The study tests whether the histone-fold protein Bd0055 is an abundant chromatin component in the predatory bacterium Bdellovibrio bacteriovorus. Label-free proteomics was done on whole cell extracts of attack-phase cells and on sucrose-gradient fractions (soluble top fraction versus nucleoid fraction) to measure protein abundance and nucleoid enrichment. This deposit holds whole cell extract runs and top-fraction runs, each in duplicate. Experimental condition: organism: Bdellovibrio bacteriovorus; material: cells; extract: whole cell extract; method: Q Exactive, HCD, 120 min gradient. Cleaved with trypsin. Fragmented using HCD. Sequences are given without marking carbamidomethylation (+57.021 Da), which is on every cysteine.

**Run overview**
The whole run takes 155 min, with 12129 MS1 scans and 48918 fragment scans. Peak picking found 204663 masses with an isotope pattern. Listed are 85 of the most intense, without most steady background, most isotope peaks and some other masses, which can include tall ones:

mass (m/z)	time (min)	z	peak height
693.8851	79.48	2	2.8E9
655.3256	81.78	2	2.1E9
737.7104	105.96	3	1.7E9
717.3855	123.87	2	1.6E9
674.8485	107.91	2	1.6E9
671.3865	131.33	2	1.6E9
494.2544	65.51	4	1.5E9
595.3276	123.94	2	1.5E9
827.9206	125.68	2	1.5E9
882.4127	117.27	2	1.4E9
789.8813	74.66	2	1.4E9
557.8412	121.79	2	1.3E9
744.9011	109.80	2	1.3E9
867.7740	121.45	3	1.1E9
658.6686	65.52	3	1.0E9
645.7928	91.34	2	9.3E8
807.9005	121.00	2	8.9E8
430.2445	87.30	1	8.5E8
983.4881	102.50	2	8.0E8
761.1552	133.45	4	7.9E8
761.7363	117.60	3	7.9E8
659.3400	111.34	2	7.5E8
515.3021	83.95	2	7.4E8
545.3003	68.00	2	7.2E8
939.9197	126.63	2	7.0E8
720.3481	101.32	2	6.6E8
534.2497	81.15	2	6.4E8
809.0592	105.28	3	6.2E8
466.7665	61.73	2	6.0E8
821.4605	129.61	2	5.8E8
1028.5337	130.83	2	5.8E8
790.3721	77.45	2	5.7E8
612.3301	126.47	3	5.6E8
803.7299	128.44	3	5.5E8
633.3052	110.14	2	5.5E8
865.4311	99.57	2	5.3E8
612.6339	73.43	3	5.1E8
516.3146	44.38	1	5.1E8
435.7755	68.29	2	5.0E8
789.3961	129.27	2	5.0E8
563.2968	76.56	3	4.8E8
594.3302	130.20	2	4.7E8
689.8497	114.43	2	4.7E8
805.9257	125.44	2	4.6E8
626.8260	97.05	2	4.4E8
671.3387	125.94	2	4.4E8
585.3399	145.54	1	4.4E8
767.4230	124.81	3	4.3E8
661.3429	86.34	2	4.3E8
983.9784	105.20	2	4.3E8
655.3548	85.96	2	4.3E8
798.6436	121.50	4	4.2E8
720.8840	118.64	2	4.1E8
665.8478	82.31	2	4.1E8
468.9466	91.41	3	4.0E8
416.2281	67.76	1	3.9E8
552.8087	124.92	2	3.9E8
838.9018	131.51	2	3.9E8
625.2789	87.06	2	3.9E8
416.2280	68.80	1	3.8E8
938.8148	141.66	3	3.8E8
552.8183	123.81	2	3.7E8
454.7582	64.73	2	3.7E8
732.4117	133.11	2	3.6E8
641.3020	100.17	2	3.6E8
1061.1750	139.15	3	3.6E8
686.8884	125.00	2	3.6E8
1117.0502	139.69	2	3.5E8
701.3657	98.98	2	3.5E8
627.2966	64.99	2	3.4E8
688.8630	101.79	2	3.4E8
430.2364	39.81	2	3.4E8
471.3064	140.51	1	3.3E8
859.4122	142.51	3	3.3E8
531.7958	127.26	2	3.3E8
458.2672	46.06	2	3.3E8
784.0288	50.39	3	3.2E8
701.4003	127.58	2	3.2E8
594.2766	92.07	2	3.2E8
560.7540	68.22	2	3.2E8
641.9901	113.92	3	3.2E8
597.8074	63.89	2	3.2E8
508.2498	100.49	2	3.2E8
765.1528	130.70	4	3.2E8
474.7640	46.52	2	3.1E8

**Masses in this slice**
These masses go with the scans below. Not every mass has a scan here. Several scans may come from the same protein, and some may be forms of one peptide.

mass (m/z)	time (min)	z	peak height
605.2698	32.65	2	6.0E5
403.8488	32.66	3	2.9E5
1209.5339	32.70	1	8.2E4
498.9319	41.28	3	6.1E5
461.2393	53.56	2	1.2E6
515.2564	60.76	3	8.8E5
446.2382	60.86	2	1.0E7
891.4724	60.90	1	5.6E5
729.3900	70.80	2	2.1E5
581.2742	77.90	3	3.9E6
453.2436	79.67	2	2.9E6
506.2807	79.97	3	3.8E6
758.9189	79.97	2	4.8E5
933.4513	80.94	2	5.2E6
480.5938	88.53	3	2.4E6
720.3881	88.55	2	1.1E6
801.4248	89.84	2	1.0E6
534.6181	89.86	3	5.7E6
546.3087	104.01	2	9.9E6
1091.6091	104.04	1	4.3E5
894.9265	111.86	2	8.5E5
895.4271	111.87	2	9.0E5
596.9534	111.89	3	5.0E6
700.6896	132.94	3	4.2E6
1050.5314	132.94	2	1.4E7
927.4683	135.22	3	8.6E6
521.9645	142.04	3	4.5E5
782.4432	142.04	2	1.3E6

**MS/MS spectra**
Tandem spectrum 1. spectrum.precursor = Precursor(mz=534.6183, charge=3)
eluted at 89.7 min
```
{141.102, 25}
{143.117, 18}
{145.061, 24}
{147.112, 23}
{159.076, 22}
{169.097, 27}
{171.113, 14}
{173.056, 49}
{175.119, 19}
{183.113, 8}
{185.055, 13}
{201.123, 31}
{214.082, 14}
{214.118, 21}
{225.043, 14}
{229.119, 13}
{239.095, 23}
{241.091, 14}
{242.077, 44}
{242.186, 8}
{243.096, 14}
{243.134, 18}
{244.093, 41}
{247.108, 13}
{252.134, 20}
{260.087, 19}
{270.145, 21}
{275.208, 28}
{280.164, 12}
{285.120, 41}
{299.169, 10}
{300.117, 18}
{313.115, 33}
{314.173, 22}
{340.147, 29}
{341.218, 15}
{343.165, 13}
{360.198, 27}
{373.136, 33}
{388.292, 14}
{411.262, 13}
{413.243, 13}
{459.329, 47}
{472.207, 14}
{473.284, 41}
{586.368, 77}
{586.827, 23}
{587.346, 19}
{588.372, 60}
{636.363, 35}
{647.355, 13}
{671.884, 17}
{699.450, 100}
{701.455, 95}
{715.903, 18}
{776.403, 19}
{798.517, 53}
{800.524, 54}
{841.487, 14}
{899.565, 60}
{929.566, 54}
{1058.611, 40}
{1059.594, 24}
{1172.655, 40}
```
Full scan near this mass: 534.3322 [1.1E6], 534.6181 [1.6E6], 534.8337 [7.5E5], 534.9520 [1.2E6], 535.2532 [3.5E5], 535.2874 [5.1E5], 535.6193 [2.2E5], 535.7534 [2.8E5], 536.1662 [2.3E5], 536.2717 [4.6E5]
Fragment ions: 147.112 (y1+ +K) | 275.208 (y2+ +K) | 388.292 (y3+ +L) | 459.329 (y4+ +A) | 588.372 (y5+ +E) | 701.455 (y6+ +I) | 800.524 (y7+ +V) | 929.566 (y8+ +E) | 1058.611 (y9+ +E) | 1172.655 (y10+ +N) | 586.827 (y10++) | 636.363 (y11++ +V) | 671.884 (y12++ +A) | 173.056 (b2+ +GD) | 260.087 (b3+ +S) | 242.077 (b3-H2O+) | 313.115 (b4-H2O+) | 145.061 (a2+) | 314.173 (internal IEA) | 373.136 (internal NEE) | 413.243 (internal VIEA) | 472.207 (internal VNEE)
Sequence: GDSAVNEEVIEALKK (firm)
Protein: Peptide ABC transporter, permease protein (Bd0358, Q6MQU8)
Probably co-isolated: APTVLIIGQR, 2+, precursor 534.33. Ions: 169.097 (b2+) | 175.119 (y1+) | 270.145 (b3+) | 360.198 (y3+) | 473.284 (y4+) | 586.368 (y5+) | 699.450 (y6+) | 798.517 (y7+) | 899.565 (y8+)

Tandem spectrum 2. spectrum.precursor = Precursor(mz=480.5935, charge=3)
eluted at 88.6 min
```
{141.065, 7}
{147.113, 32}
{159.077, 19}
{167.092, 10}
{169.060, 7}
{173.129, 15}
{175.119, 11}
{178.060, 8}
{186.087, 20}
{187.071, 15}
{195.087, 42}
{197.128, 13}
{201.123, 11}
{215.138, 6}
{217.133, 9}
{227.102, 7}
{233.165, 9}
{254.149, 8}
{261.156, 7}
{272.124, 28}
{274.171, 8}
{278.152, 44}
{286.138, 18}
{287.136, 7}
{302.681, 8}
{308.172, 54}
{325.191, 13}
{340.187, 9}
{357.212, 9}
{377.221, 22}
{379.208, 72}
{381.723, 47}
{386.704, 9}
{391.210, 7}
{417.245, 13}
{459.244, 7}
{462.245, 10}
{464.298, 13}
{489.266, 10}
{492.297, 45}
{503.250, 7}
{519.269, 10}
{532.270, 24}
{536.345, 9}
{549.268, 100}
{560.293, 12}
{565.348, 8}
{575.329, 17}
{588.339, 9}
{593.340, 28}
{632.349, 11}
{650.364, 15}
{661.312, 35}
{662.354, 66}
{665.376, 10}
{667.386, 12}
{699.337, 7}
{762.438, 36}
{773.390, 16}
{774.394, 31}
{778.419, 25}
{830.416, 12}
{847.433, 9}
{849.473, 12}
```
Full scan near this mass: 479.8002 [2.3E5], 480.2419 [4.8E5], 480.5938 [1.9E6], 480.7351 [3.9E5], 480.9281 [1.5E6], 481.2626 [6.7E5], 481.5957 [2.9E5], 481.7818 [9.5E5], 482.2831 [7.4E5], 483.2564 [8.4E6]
Fragment ions: 147.113 (y1+ +K) | 278.152 (y2+ +M) | 377.221 (y3+ +V) | 549.268 (y5+ +GD) | 662.354 (y6+ +L) | 847.433 (y8+ +GQ) | 195.087 (b2+ +GH) | 308.172 (b3+ +L) | 379.208 (b4+ +A) | 492.297 (b5+ +L) | 593.340 (b6+ +T) | 650.364 (b7+ +G) | 778.419 (b8+ +Q) | 773.390 (y7-NH3+) | 386.704 (y7-H2O++) | 575.329 (b6-H2O+) | 632.349 (b7-H2O+) | 167.092 (a2+) | 464.298 (a5+) | 565.348 (a6+) | 141.065 (internal TG-H2O) | 159.077 (internal TG) | 186.087 (internal GQ) | 197.128 (internal LT-H2O) | 215.138 (internal LT) | 272.124 (internal GDV) | 286.138 (internal LGD) | 287.136 (internal TGQ)
Sequence: GHLALTGQLGDVMK (firm)
Protein: Lon protease 2 (lon2, Q6MGP8)

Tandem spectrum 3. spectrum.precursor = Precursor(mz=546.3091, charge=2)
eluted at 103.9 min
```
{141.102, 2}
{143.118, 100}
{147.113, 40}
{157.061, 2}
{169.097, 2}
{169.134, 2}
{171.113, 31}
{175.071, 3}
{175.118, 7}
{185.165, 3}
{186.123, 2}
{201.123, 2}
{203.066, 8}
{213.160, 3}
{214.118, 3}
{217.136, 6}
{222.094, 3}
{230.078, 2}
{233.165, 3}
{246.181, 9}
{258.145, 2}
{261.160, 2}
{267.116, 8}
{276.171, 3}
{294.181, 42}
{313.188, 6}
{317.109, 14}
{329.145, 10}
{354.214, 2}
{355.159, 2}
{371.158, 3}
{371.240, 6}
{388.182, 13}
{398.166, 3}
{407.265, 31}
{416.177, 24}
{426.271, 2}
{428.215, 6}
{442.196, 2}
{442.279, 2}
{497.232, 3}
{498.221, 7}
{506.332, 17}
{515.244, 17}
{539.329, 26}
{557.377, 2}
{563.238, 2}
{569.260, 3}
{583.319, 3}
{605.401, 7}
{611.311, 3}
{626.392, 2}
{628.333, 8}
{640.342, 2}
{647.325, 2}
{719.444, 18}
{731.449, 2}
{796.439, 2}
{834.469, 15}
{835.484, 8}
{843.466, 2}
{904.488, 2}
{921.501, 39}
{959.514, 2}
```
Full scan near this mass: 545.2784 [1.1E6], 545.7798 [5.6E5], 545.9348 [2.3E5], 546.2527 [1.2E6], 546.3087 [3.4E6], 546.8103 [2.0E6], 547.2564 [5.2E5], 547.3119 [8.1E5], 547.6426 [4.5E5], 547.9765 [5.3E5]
Fragment ions: 147.113 (y1+ +K) | 294.181 (y2+ +F) | 407.265 (y3+ +I) | 506.332 (y4+ +V) | 605.401 (y5+ +V) | 719.444 (y6+ +N) | 834.469 (y7+ +D) | 921.501 (y8+ +S) | 171.113 (b2+ +GL) | 258.145 (b3+ +S) | 276.171 (y2-H2O+) | 355.159 (b4-H2O+) | 569.260 (b6-NH3+) | 143.118 (a2+) | 175.071 (internal SD-CO) | 185.165 (internal VI-CO) | 186.123 (internal NV-CO) | 201.123 (internal LS) | 203.066 (internal SD) | 213.160 (internal VI) | 214.118 (internal NV) | 230.078 (internal DN) | 233.165 (internal IF-CO) | 261.160 (internal IF) | 313.188 (internal NVV) | 317.109 (internal SDN) | 329.145 (internal DNV) | 416.177 (internal SDNV) | 426.271 (internal NVVI) | 428.215 (internal DNVV)
Sequence: GLSDNVVIFK (firm)
Protein: Peptide ABC transporter, permease protein (Bd0358, Q6MQU8)

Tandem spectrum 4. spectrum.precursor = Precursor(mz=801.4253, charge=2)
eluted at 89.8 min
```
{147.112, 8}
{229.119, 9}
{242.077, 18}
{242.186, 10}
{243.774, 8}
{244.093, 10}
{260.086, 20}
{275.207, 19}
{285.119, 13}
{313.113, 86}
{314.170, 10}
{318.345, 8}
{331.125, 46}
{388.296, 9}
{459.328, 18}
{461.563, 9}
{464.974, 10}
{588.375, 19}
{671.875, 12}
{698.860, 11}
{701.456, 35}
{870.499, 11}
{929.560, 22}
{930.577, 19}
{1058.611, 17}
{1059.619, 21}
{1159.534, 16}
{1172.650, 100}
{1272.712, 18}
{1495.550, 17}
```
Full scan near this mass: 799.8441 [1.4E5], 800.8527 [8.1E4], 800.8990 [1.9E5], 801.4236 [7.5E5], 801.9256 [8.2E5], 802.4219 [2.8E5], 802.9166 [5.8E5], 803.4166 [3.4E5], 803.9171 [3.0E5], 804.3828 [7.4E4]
The same neutral mass as scan 1, at another charge and at about the same time. Shared peaks include that scan's y3+, y4+, y5+, y6+, y8+, y9+, y10+ and y12++.
Fragment ions: 147.112 (y1+ +K) | 275.207 (y2+ +K) | 388.296 (y3+ +L) | 459.328 (y4+ +A) | 588.375 (y5+ +E) | 701.456 (y6+ +I) | 929.560 (y8+ +EV) | 1058.611 (y9+ +E) | 1172.650 (y10+ +N) | 671.875 (y12++ +AV) | 260.086 (b3+ +GDS) | 331.125 (b4+ +A) | 242.077 (b3-H2O+) | 313.113 (b4-H2O+) | 229.119 (internal EV) | 242.186 (internal LK) | 244.093 (internal NE) | 314.170 (internal IEA) | 1059.619 (y9+ isotope)
Sequence: GDSAVNEEVIEALKK (firm)
Protein: Peptide ABC transporter, permease protein (Bd0358, Q6MQU8)

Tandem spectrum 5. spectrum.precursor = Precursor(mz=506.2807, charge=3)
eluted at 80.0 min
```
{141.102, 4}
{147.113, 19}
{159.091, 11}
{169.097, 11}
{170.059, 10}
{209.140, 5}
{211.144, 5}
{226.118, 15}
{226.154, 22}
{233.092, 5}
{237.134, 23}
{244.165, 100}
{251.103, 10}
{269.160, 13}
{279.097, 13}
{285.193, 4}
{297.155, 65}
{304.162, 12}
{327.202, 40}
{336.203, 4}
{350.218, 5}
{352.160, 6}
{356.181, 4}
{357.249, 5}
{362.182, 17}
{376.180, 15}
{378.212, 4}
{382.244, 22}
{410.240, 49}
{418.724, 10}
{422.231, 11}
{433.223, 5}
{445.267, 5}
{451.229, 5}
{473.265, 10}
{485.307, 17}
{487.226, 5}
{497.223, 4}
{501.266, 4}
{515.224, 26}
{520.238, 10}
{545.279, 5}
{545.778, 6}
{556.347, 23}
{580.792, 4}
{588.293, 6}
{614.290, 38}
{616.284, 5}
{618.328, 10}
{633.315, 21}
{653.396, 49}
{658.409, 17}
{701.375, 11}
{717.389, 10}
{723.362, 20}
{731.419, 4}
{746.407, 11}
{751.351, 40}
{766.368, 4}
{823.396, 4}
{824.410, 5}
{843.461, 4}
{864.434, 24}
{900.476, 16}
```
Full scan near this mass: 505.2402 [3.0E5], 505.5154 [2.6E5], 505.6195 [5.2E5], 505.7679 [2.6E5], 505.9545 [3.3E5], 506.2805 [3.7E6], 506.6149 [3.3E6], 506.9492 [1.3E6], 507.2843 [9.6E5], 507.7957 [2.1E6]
Fragment ions: 147.113 (y1+ +K) | 244.165 (y2+ +P) | 357.249 (y3+ +I) | 485.307 (y5+ +GA) | 556.347 (y6+ +A) | 653.396 (y7+ +P) | 327.202 (y7++) | 279.097 (b2+ +YD) | 515.224 (b4+ +VH) | 614.290 (b5+ +V) | 751.351 (b6+ +H) | 376.180 (b6++) | 864.434 (b7+ +L) | 545.279 (b10++ +PAG) | 580.792 (b11++ +A) | 226.154 (y2-H2O+) | 251.103 (a2+) | 487.226 (a4+) | 141.102 (internal PA-CO) | 169.097 (internal PA) | 209.140 (internal VH-CO) | 211.144 (internal LP) | 226.118 (internal PAG) | 237.134 (internal VH) | 297.155 (internal PAGA) | 336.203 (internal VHV) | 350.218 (internal VHL) | 352.160 (internal DVH) | 410.240 (internal PAGAI) | 451.229 (internal DVHV) | 473.265 (internal VHVH) | 545.778 (b10++ isotope)
Sequence: YDVHVHLPAGAIPK (firm)
Protein: Lon protease 2 (lon2, Q6MGP8)

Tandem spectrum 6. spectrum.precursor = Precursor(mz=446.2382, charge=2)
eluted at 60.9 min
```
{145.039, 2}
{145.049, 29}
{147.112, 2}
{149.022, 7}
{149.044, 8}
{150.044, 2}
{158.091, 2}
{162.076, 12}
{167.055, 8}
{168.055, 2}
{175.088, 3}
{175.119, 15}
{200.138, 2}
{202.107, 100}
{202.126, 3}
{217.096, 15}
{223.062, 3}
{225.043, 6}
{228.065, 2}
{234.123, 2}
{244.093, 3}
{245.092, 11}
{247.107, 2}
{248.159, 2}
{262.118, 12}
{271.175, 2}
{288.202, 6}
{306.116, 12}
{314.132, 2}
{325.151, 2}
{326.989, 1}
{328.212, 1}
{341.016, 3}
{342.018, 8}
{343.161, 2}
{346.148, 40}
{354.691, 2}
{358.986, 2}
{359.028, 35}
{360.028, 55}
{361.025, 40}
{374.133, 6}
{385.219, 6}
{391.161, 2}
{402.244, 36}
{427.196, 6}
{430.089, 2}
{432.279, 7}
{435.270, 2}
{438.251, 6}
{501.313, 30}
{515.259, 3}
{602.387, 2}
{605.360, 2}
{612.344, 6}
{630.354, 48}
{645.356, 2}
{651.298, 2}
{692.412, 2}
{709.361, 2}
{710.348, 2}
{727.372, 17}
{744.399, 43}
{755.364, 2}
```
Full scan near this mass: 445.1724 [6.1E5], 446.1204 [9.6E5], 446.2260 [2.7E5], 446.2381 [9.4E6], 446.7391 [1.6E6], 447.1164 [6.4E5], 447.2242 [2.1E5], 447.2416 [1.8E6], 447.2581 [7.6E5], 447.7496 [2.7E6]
Fragment ions: 175.119 (y1+ +R) | 288.202 (y2+ +I) | 402.244 (y3+ +N) | 501.313 (y4+ +V) | 630.354 (y5+ +E) | 744.399 (y6+ +N) | 262.118 (b2+ +FN) | 391.161 (b3+ +E) | 158.091 (y1-NH3+) | 271.175 (y2-NH3+) | 385.219 (y3-NH3+) | 612.344 (y5-H2O+) | 727.372 (y6-NH3+) | 245.092 (b2-NH3+) | 374.133 (b3-NH3+) | 234.123 (a2+) | 325.151 (internal NEV-H2O) | 343.161 (internal NEV)
Sequence: FNEVNIR (firm)
Protein: NADH-quinone oxidoreductase subunit K (nuoK, Q6MGN5)

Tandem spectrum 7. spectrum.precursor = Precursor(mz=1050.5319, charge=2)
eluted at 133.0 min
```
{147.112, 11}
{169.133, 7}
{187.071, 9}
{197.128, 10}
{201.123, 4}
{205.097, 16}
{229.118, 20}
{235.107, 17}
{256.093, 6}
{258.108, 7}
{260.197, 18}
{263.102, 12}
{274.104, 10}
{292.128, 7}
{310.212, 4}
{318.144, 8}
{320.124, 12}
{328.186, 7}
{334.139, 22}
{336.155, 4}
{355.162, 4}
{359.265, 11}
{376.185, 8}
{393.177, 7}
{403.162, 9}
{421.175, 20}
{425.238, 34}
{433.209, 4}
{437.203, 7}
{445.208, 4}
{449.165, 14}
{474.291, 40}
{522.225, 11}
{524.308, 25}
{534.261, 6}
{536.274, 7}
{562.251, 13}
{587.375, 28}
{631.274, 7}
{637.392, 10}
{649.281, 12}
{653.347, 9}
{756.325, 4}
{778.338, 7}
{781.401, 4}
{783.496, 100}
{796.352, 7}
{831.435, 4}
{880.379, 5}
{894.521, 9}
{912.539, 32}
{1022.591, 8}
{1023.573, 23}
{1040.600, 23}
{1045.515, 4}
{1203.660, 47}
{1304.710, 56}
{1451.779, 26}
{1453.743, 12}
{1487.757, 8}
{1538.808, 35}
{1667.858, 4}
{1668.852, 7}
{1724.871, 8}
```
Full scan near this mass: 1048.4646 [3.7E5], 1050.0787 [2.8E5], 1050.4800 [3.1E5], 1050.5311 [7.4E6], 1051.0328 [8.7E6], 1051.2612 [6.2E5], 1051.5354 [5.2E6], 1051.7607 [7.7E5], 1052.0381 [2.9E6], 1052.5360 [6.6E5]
Fragment ions: 147.112 (y1+ +K) | 260.197 (y2+ +I) | 359.265 (y3+ +V) | 474.291 (y4+ +D) | 587.375 (y5+ +I) | 783.496 (y7+ +PV) | 912.539 (y8+ +E) | 1040.600 (y9+ +Q) | 1203.660 (y10+ +Y) | 1304.710 (y11+ +T) | 1451.779 (y12+ +F) | 1538.808 (y13+ +S) | 1667.858 (y14+ +E) | 1724.871 (y15+ +G) | 229.118 (b2+ +LD) | 376.185 (b3+ +F) | 433.209 (b4+ +G) | 562.251 (b5+ +E) | 649.281 (b6+ +S) | 796.352 (b7+ +F) | 894.521 (y8-H2O+) | 1022.591 (y9-H2O+) | 1023.573 (y9-NH3+) | 631.274 (b6-H2O+) | 778.338 (b7-H2O+) | 201.123 (a2+) | 169.133 (internal PV-CO) | 187.071 (internal GE) | 197.128 (internal PV) | 205.097 (internal FG) | 235.107 (internal SF) | 256.093 (internal GES-H2O) | 258.108 (internal QE) | 263.102 (internal DF) | 274.104 (internal GES) | 292.128 (internal YQ) | 310.212 (internal PVI) | 318.144 (internal SFT-H2O) | 320.124 (internal DFG) | 328.186 (internal VID) | 334.139 (internal FGE) | 336.155 (internal SFT) | 355.162 (internal QEP) | 393.177 (internal TYQ) | 425.238 (internal PVID) | 449.165 (internal DFGE) | 524.308 (internal PVIDV) | 637.392 (internal PVIDVI) | 1668.852 (y14+ isotope)
Sequence: LDFGESFTYQEPVIDVIK (firm)
Protein: Peptide ABC transporter, permease protein (Bd0358, Q6MQU8)

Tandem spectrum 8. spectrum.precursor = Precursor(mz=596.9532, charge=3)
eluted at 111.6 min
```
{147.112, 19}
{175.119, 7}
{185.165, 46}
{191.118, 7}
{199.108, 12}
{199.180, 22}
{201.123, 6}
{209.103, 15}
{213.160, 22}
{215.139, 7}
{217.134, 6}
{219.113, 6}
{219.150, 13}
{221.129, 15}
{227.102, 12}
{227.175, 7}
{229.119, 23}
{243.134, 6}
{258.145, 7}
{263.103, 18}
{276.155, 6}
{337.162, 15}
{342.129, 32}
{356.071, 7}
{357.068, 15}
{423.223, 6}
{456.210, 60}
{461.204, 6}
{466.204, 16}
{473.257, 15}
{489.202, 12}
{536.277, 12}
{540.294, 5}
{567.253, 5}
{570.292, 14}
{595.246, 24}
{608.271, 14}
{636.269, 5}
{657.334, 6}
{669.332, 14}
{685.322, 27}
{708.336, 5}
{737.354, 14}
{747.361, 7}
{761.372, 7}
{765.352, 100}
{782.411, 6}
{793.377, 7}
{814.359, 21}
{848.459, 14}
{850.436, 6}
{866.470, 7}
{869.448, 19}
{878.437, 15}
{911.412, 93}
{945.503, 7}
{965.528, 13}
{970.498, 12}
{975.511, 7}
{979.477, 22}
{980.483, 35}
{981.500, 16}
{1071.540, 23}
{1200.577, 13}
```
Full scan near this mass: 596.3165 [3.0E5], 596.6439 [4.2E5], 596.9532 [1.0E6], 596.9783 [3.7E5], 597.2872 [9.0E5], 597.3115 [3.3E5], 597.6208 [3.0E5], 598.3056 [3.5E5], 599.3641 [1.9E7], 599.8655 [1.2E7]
Fragment ions: 147.112 (y1+ +K) | 276.155 (y2+ +E) | 423.223 (y3+ +F) | 570.292 (y4+ +F) | 685.322 (y5+ +D) | 814.359 (y6+ +E) | 911.412 (y7+ +P) | 456.210 (y7++) | 209.103 (b2+ +AH) | 337.162 (b3+ +Q) | 466.204 (b4+ +E) | 595.246 (b5+ +E) | 708.336 (b6+ +L) | 765.352 (b7+ +G) | 878.437 (b8+ +I) | 258.145 (y2-H2O+) | 567.253 (a5+) | 737.354 (a7+) | 850.436 (a8+) | 199.108 (internal PE-CO) | 215.139 (internal EL-CO) | 227.102 (internal PE) | 243.134 (internal EL) | 263.103 (internal DF) | 342.129 (internal PED) | 636.269 (internal PEDFF)
Sequence: AHQEELGIPEDFFEK (firm)
Protein: Lon protease 2 (lon2, Q6MGP8)
Probably co-isolated: IDFVLETTSIEHVER, 3+, precursor 596.64. Ions: 175.119 (y1+) | 229.119 (b2+) | 669.332 (y5+) | 782.411 (y6+) | 869.448 (y7+) | 970.498 (y8+) | 1071.540 (y9+) | 1200.577 (y10+)

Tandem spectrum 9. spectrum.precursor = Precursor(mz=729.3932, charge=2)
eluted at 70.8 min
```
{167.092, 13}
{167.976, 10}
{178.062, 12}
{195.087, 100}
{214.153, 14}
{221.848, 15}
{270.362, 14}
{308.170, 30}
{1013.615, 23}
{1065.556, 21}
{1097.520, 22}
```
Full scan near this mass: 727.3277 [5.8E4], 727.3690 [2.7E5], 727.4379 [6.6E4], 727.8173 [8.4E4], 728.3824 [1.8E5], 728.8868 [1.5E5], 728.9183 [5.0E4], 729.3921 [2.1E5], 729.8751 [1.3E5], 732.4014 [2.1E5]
Fragment ions: none
Sequence: none found

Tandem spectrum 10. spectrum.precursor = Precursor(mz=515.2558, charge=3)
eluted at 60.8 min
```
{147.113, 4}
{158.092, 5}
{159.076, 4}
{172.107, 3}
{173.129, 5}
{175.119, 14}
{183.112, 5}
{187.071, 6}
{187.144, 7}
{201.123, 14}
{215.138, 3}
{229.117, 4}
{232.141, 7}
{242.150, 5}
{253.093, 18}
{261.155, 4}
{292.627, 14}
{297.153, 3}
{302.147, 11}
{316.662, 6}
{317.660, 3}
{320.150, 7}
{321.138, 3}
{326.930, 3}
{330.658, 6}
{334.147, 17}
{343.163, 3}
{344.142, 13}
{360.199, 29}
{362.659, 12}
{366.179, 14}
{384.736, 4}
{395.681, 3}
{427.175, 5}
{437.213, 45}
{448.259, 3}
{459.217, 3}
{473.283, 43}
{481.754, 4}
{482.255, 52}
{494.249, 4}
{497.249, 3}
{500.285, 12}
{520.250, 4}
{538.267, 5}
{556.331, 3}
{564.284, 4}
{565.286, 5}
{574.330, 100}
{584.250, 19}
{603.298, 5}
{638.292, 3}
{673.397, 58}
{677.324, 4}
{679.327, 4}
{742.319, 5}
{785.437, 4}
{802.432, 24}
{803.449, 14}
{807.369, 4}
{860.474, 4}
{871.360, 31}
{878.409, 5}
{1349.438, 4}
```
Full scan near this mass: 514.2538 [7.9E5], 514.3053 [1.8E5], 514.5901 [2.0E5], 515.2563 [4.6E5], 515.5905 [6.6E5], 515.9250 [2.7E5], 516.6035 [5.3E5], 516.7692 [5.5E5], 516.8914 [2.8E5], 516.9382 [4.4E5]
Fragment ions: 175.119 (y1+ +R) | 232.141 (y2+ +G) | 360.199 (y3+ +Q) | 473.283 (y4+ +L) | 574.330 (y5+ +T) | 673.397 (y6+ +V) | 802.432 (y7+ +E) | 253.093 (b2+ +HD) | 366.179 (b3+ +I) | 437.213 (b4+ +A) | 584.250 (b5+ +M(ox)) | 292.627 (b5++) | 742.319 (b7+ +TG) | 871.360 (b8+ +E) | 158.092 (y1-NH3+) | 520.250 (b5-CH4SO+) | 334.147 (b6-H2O++) | 362.659 (b7-H2O++) | 427.175 (b8-H2O++) | 159.076 (internal TG) | 173.129 (internal VT-CO) | 183.112 (internal VT-H2O) | 187.071 (internal GE) | 187.144 (internal TL-CO) | 201.123 (internal VT) | 215.138 (internal TL) | 229.117 (internal DI) | 242.150 (internal LQ)
Sequence: HDIAM(ox)TGEVTLQGR (firm)
Protein: Lon protease 2 (lon2, Q6MGP8)

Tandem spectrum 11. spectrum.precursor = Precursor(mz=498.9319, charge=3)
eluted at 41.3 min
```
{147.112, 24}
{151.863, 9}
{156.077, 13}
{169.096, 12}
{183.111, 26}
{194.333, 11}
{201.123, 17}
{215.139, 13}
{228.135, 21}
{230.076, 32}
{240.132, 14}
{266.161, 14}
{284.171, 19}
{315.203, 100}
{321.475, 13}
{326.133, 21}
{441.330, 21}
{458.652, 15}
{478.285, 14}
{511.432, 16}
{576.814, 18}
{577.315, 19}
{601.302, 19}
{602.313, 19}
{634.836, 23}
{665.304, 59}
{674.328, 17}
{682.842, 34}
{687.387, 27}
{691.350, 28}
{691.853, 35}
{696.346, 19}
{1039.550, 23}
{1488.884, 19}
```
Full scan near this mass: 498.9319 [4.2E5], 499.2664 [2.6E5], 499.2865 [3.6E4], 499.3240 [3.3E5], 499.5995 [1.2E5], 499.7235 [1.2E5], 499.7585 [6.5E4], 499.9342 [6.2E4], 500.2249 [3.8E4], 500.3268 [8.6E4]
Fragment ions: none
Sequence: not identified

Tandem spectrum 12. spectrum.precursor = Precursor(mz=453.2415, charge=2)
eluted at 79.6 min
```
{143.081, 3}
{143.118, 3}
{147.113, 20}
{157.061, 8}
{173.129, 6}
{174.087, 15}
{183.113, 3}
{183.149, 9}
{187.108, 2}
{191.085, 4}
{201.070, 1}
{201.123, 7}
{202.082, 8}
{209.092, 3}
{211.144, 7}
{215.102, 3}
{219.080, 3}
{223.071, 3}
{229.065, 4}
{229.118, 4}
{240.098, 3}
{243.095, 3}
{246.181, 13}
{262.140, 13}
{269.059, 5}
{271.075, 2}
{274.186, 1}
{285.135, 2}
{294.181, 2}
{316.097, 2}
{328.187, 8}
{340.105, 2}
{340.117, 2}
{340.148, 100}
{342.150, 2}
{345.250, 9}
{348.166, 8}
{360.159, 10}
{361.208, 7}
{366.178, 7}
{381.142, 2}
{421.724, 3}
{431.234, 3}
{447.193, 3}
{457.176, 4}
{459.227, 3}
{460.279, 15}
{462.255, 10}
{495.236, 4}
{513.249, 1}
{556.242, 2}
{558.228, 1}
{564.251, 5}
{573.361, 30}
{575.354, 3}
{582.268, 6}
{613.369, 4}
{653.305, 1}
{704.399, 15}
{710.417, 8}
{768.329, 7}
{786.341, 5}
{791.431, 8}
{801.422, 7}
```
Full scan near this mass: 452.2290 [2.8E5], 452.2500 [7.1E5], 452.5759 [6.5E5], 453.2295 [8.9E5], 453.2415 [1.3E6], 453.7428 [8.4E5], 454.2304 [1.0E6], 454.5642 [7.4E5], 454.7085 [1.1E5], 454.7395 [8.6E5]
Fragment ions: 147.113 (y1+ +K) | 246.181 (y2+ +V) | 345.250 (y3+ +V) | 460.279 (y4+ +D) | 573.361 (y5+ +L) | 704.399 (y6+ +M) | 791.431 (y7+ +S) | 202.082 (b2+ +NS) | 316.097 (b3-NH3+) | 174.087 (a2+) | 328.187 (internal LDV) | 360.159 (internal MLD) | 447.193 (internal SMLD) | 459.227 (internal MLDV)
Sequence: NSMLDVVK (firm)
Protein: Peptide ABC transporter, permease protein (Bd0358, Q6MQU8)

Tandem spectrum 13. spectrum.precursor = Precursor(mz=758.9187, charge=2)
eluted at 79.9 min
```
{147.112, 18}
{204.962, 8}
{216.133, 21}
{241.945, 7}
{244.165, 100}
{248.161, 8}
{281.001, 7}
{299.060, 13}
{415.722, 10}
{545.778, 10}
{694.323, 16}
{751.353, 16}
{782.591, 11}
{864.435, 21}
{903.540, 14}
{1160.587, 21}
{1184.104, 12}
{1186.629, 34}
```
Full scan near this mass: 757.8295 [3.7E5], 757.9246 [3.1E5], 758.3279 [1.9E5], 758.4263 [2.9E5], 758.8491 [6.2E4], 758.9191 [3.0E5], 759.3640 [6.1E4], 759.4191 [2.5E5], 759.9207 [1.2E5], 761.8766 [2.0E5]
Same neutral mass as scan 5, at another charge and at about the same time. Shared peaks include that scan's b6+, b7+, y1+ and y2+.
Fragment ions: 147.112 (y1+ +K) | 244.165 (y2+ +P) | 903.540 (y9+) | 751.353 (b6+) | 864.435 (b7+ +L) | 1160.587 (b11+)
Sequence: YDVHVHLPAGAIPK (good)
Protein: Lon protease 2 (lon2, Q6MGP8)

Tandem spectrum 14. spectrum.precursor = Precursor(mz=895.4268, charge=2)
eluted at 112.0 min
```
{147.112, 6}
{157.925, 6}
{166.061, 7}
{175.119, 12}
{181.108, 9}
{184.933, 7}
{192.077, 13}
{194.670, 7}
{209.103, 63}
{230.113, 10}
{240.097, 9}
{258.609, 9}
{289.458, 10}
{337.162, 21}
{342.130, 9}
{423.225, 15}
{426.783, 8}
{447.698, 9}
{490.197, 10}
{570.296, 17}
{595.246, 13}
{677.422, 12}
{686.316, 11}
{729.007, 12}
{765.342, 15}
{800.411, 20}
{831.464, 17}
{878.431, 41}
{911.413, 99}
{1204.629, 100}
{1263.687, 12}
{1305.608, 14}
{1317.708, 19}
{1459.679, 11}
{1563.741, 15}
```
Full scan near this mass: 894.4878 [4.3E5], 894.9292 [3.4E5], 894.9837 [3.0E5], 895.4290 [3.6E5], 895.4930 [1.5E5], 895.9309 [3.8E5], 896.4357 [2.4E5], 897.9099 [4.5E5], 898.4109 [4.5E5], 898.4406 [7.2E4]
Fragment ions: 147.112 (y1+ +K) | 423.225 (y3+ +FE) | 570.296 (y4+ +F) | 911.413 (y7+ +PED) | 209.103 (b2+ +AH) | 337.162 (b3+ +Q) | 595.246 (b5+ +EE) | 765.342 (b7+ +LG) | 878.431 (b8+ +I) | 447.698 (y7-NH3++) | 1563.741 (y13-NH3+) | 181.108 (a2+) | 342.130 (internal PED)
Sequence: AHQEELGIPEDFFEK at M+1 (firm)
Protein: Lon protease 2 (lon2, Q6MGP8)

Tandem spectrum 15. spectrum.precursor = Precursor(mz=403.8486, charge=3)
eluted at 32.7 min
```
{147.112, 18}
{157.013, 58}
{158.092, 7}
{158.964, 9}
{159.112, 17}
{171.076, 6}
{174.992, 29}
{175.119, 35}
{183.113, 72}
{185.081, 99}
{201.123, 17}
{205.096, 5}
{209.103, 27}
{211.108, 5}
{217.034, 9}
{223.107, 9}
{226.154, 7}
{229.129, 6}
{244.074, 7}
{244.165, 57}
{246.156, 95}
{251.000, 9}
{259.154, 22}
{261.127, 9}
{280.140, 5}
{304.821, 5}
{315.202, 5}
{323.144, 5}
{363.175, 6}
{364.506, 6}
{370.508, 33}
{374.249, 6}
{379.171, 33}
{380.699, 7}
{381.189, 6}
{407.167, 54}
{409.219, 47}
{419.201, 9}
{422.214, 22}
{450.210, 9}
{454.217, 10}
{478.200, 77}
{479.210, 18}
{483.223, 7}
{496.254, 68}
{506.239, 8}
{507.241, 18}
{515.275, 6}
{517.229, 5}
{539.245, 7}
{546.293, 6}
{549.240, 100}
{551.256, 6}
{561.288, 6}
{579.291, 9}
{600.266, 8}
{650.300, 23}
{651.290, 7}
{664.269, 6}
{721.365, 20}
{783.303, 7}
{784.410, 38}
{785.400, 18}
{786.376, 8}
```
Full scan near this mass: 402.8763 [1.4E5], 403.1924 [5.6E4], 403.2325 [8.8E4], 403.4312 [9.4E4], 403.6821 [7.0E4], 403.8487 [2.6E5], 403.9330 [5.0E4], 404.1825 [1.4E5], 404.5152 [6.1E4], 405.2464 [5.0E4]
Fragment ions: 175.119 (y1+ +R) | 246.156 (y2+ +A) | 409.219 (y3+ +Y) | 496.254 (y4+ +S) | 158.092 (y1-NH3+) | 229.129 (y2-NH3+) | 579.291 (y5-CH4SO+) | 721.365 (y7-CH4SO+) | 407.167 (b4-H2O+) | 478.200 (b5-H2O+) | 549.240 (b6-H2O+) | 783.303 (b8-H2O+) | 280.140 (internal AHA)
Sequence: ESAHAAM(ox)SYAR (good)
Protein: Lon protease 2 (lon2, Q6MGP8)

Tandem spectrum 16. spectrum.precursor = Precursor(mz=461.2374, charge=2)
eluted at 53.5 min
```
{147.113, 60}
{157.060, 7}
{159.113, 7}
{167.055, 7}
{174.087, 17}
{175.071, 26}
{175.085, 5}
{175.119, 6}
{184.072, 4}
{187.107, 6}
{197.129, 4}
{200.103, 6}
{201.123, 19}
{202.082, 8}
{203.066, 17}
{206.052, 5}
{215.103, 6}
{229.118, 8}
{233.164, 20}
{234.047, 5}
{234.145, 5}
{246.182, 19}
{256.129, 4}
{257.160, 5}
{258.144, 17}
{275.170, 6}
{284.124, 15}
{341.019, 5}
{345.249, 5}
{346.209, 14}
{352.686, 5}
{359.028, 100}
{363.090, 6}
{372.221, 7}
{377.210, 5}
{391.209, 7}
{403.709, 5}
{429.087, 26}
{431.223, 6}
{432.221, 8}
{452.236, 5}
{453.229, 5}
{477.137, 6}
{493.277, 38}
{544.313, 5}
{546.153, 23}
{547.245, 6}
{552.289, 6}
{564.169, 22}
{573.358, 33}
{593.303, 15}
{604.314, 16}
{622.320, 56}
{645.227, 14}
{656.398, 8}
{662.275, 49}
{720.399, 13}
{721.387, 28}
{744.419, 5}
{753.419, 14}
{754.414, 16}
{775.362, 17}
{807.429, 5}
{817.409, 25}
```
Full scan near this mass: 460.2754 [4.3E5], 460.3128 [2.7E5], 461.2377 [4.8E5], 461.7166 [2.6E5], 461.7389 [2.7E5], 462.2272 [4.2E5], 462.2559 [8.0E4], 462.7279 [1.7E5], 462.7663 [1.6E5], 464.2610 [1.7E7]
Against scan 12, this peptide measures about 15.99 Da heavier. Shared peaks include scan 12's b2+, y1+, y2+, y3+ and y5+. Shifted by that mass: scan 12's y6+ to 720.399, y7+ to 807.429.
Fragment ions: 147.113 (y1+ +K) | 246.182 (y2+ +V) | 345.249 (y3+ +V) | 573.358 (y5+ +LD) | 720.399 (y6+ +M(ox)) | 807.429 (y7+ +S) | 202.082 (b2+ +NS) | 775.362 (b7+) | 656.398 (y6-CH4SO+) | 184.072 (b2-H2O+) | 174.087 (a2+) | 452.236 (parent-H2O++)
Sequence: NSM(ox)LDVVK (firm)
Protein: Peptide ABC transporter, permease protein (Bd0358, Q6MQU8)
Probably co-isolated: DSVEFAQK, 2+, precursor 462.23. Ions: 203.066 (b2+) | 275.170 (y2+) | 346.209 (y3+) | 493.277 (y4+) | 622.320 (y5+) | 721.387 (y6+)

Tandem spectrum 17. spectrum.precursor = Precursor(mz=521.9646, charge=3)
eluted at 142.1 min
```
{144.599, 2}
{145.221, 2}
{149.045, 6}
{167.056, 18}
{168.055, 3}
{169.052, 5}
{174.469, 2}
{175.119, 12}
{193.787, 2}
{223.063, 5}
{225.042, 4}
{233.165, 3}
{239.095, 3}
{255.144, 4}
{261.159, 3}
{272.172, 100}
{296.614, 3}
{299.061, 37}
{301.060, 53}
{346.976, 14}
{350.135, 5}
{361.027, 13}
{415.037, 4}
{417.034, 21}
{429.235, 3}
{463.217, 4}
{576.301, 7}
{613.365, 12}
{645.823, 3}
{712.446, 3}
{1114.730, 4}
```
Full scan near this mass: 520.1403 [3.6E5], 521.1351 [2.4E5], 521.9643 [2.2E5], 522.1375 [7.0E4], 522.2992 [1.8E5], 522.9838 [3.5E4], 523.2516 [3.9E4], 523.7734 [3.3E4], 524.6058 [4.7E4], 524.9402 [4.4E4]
Fragment ions: 175.119 (y1+ +R) | 272.172 (y2+ +P) | 613.365 (y5+ +LID) | 261.159 (b2+ +IF) | 463.217 (b4+ +SD) | 576.301 (b5+ +I) | 255.144 (y2-NH3+) | 233.165 (a2+) | 350.135 (internal FSD) | 429.235 (internal SDII)
Sequence: IFSDIIYVLIDPR (firm)
Protein: Peptide ABC transporter, permease protein (Bd0358, Q6MQU8)

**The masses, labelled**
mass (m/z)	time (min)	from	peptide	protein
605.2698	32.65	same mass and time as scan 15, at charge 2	ESAHAAM(ox)SYAR	lon2
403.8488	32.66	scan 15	ESAHAAM(ox)SYAR	lon2
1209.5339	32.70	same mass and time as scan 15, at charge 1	ESAHAAM(ox)SYAR	lon2
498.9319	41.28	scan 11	no label	-
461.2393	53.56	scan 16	NSM(ox)LDVVK	Peptide ABC transporter, permease protein (Q6MQU8)
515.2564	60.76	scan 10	HDIAM(ox)TGEVTLQGR	lon2
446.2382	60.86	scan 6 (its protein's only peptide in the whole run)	FNEVNIR	nuoK (rests on one peptide)
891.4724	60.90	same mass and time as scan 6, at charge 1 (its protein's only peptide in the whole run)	FNEVNIR	nuoK (rests on one peptide)
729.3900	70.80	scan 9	no label	-
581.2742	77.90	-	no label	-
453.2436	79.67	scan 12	NSMLDVVK	Peptide ABC transporter, permease protein (Q6MQU8)
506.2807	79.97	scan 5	YDVHVHLPAGAIPK	lon2
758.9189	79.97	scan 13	YDVHVHLPAGAIPK	lon2
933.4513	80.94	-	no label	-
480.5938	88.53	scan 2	GHLALTGQLGDVMK	lon2
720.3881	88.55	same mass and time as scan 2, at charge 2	GHLALTGQLGDVMK	lon2
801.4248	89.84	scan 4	GDSAVNEEVIEALKK	Peptide ABC transporter, permease protein (Q6MQU8)
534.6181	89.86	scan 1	GDSAVNEEVIEALKK	Peptide ABC transporter, permease protein (Q6MQU8)
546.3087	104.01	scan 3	GLSDNVVIFK	Peptide ABC transporter, permease protein (Q6MQU8)
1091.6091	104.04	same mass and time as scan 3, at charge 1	GLSDNVVIFK	Peptide ABC transporter, permease protein (Q6MQU8)
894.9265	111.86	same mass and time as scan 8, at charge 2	AHQEELGIPEDFFEK	lon2
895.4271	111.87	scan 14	AHQEELGIPEDFFEK at M+1	lon2
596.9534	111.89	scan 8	AHQEELGIPEDFFEK	lon2
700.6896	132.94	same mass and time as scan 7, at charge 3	LDFGESFTYQEPVIDVIK	Peptide ABC transporter, permease protein (Q6MQU8)
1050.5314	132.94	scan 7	LDFGESFTYQEPVIDVIK	Peptide ABC transporter, permease protein (Q6MQU8)
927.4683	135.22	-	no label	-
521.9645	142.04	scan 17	IFSDIIYVLIDPR	Peptide ABC transporter, permease protein (Q6MQU8)
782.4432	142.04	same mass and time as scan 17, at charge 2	IFSDIIYVLIDPR	Peptide ABC transporter, permease protein (Q6MQU8)

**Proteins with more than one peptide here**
- Scans 1, 3, 4, 7, 12, 16 and 17: 5 peptides of Peptide ABC transporter, permease protein (Bd0358, Q6MQU8). These scans cover residues 61-75, 97-114, 231-238, 249-258 and 327-339 of its 343 residues.
- Scans 2, 5, 8, 10, 13, 14 and 15: 5 peptides of Lon protease 2 (lon2, Q6MGP8). These scans cover residues 627-680 and 704-717 of its 801 residues.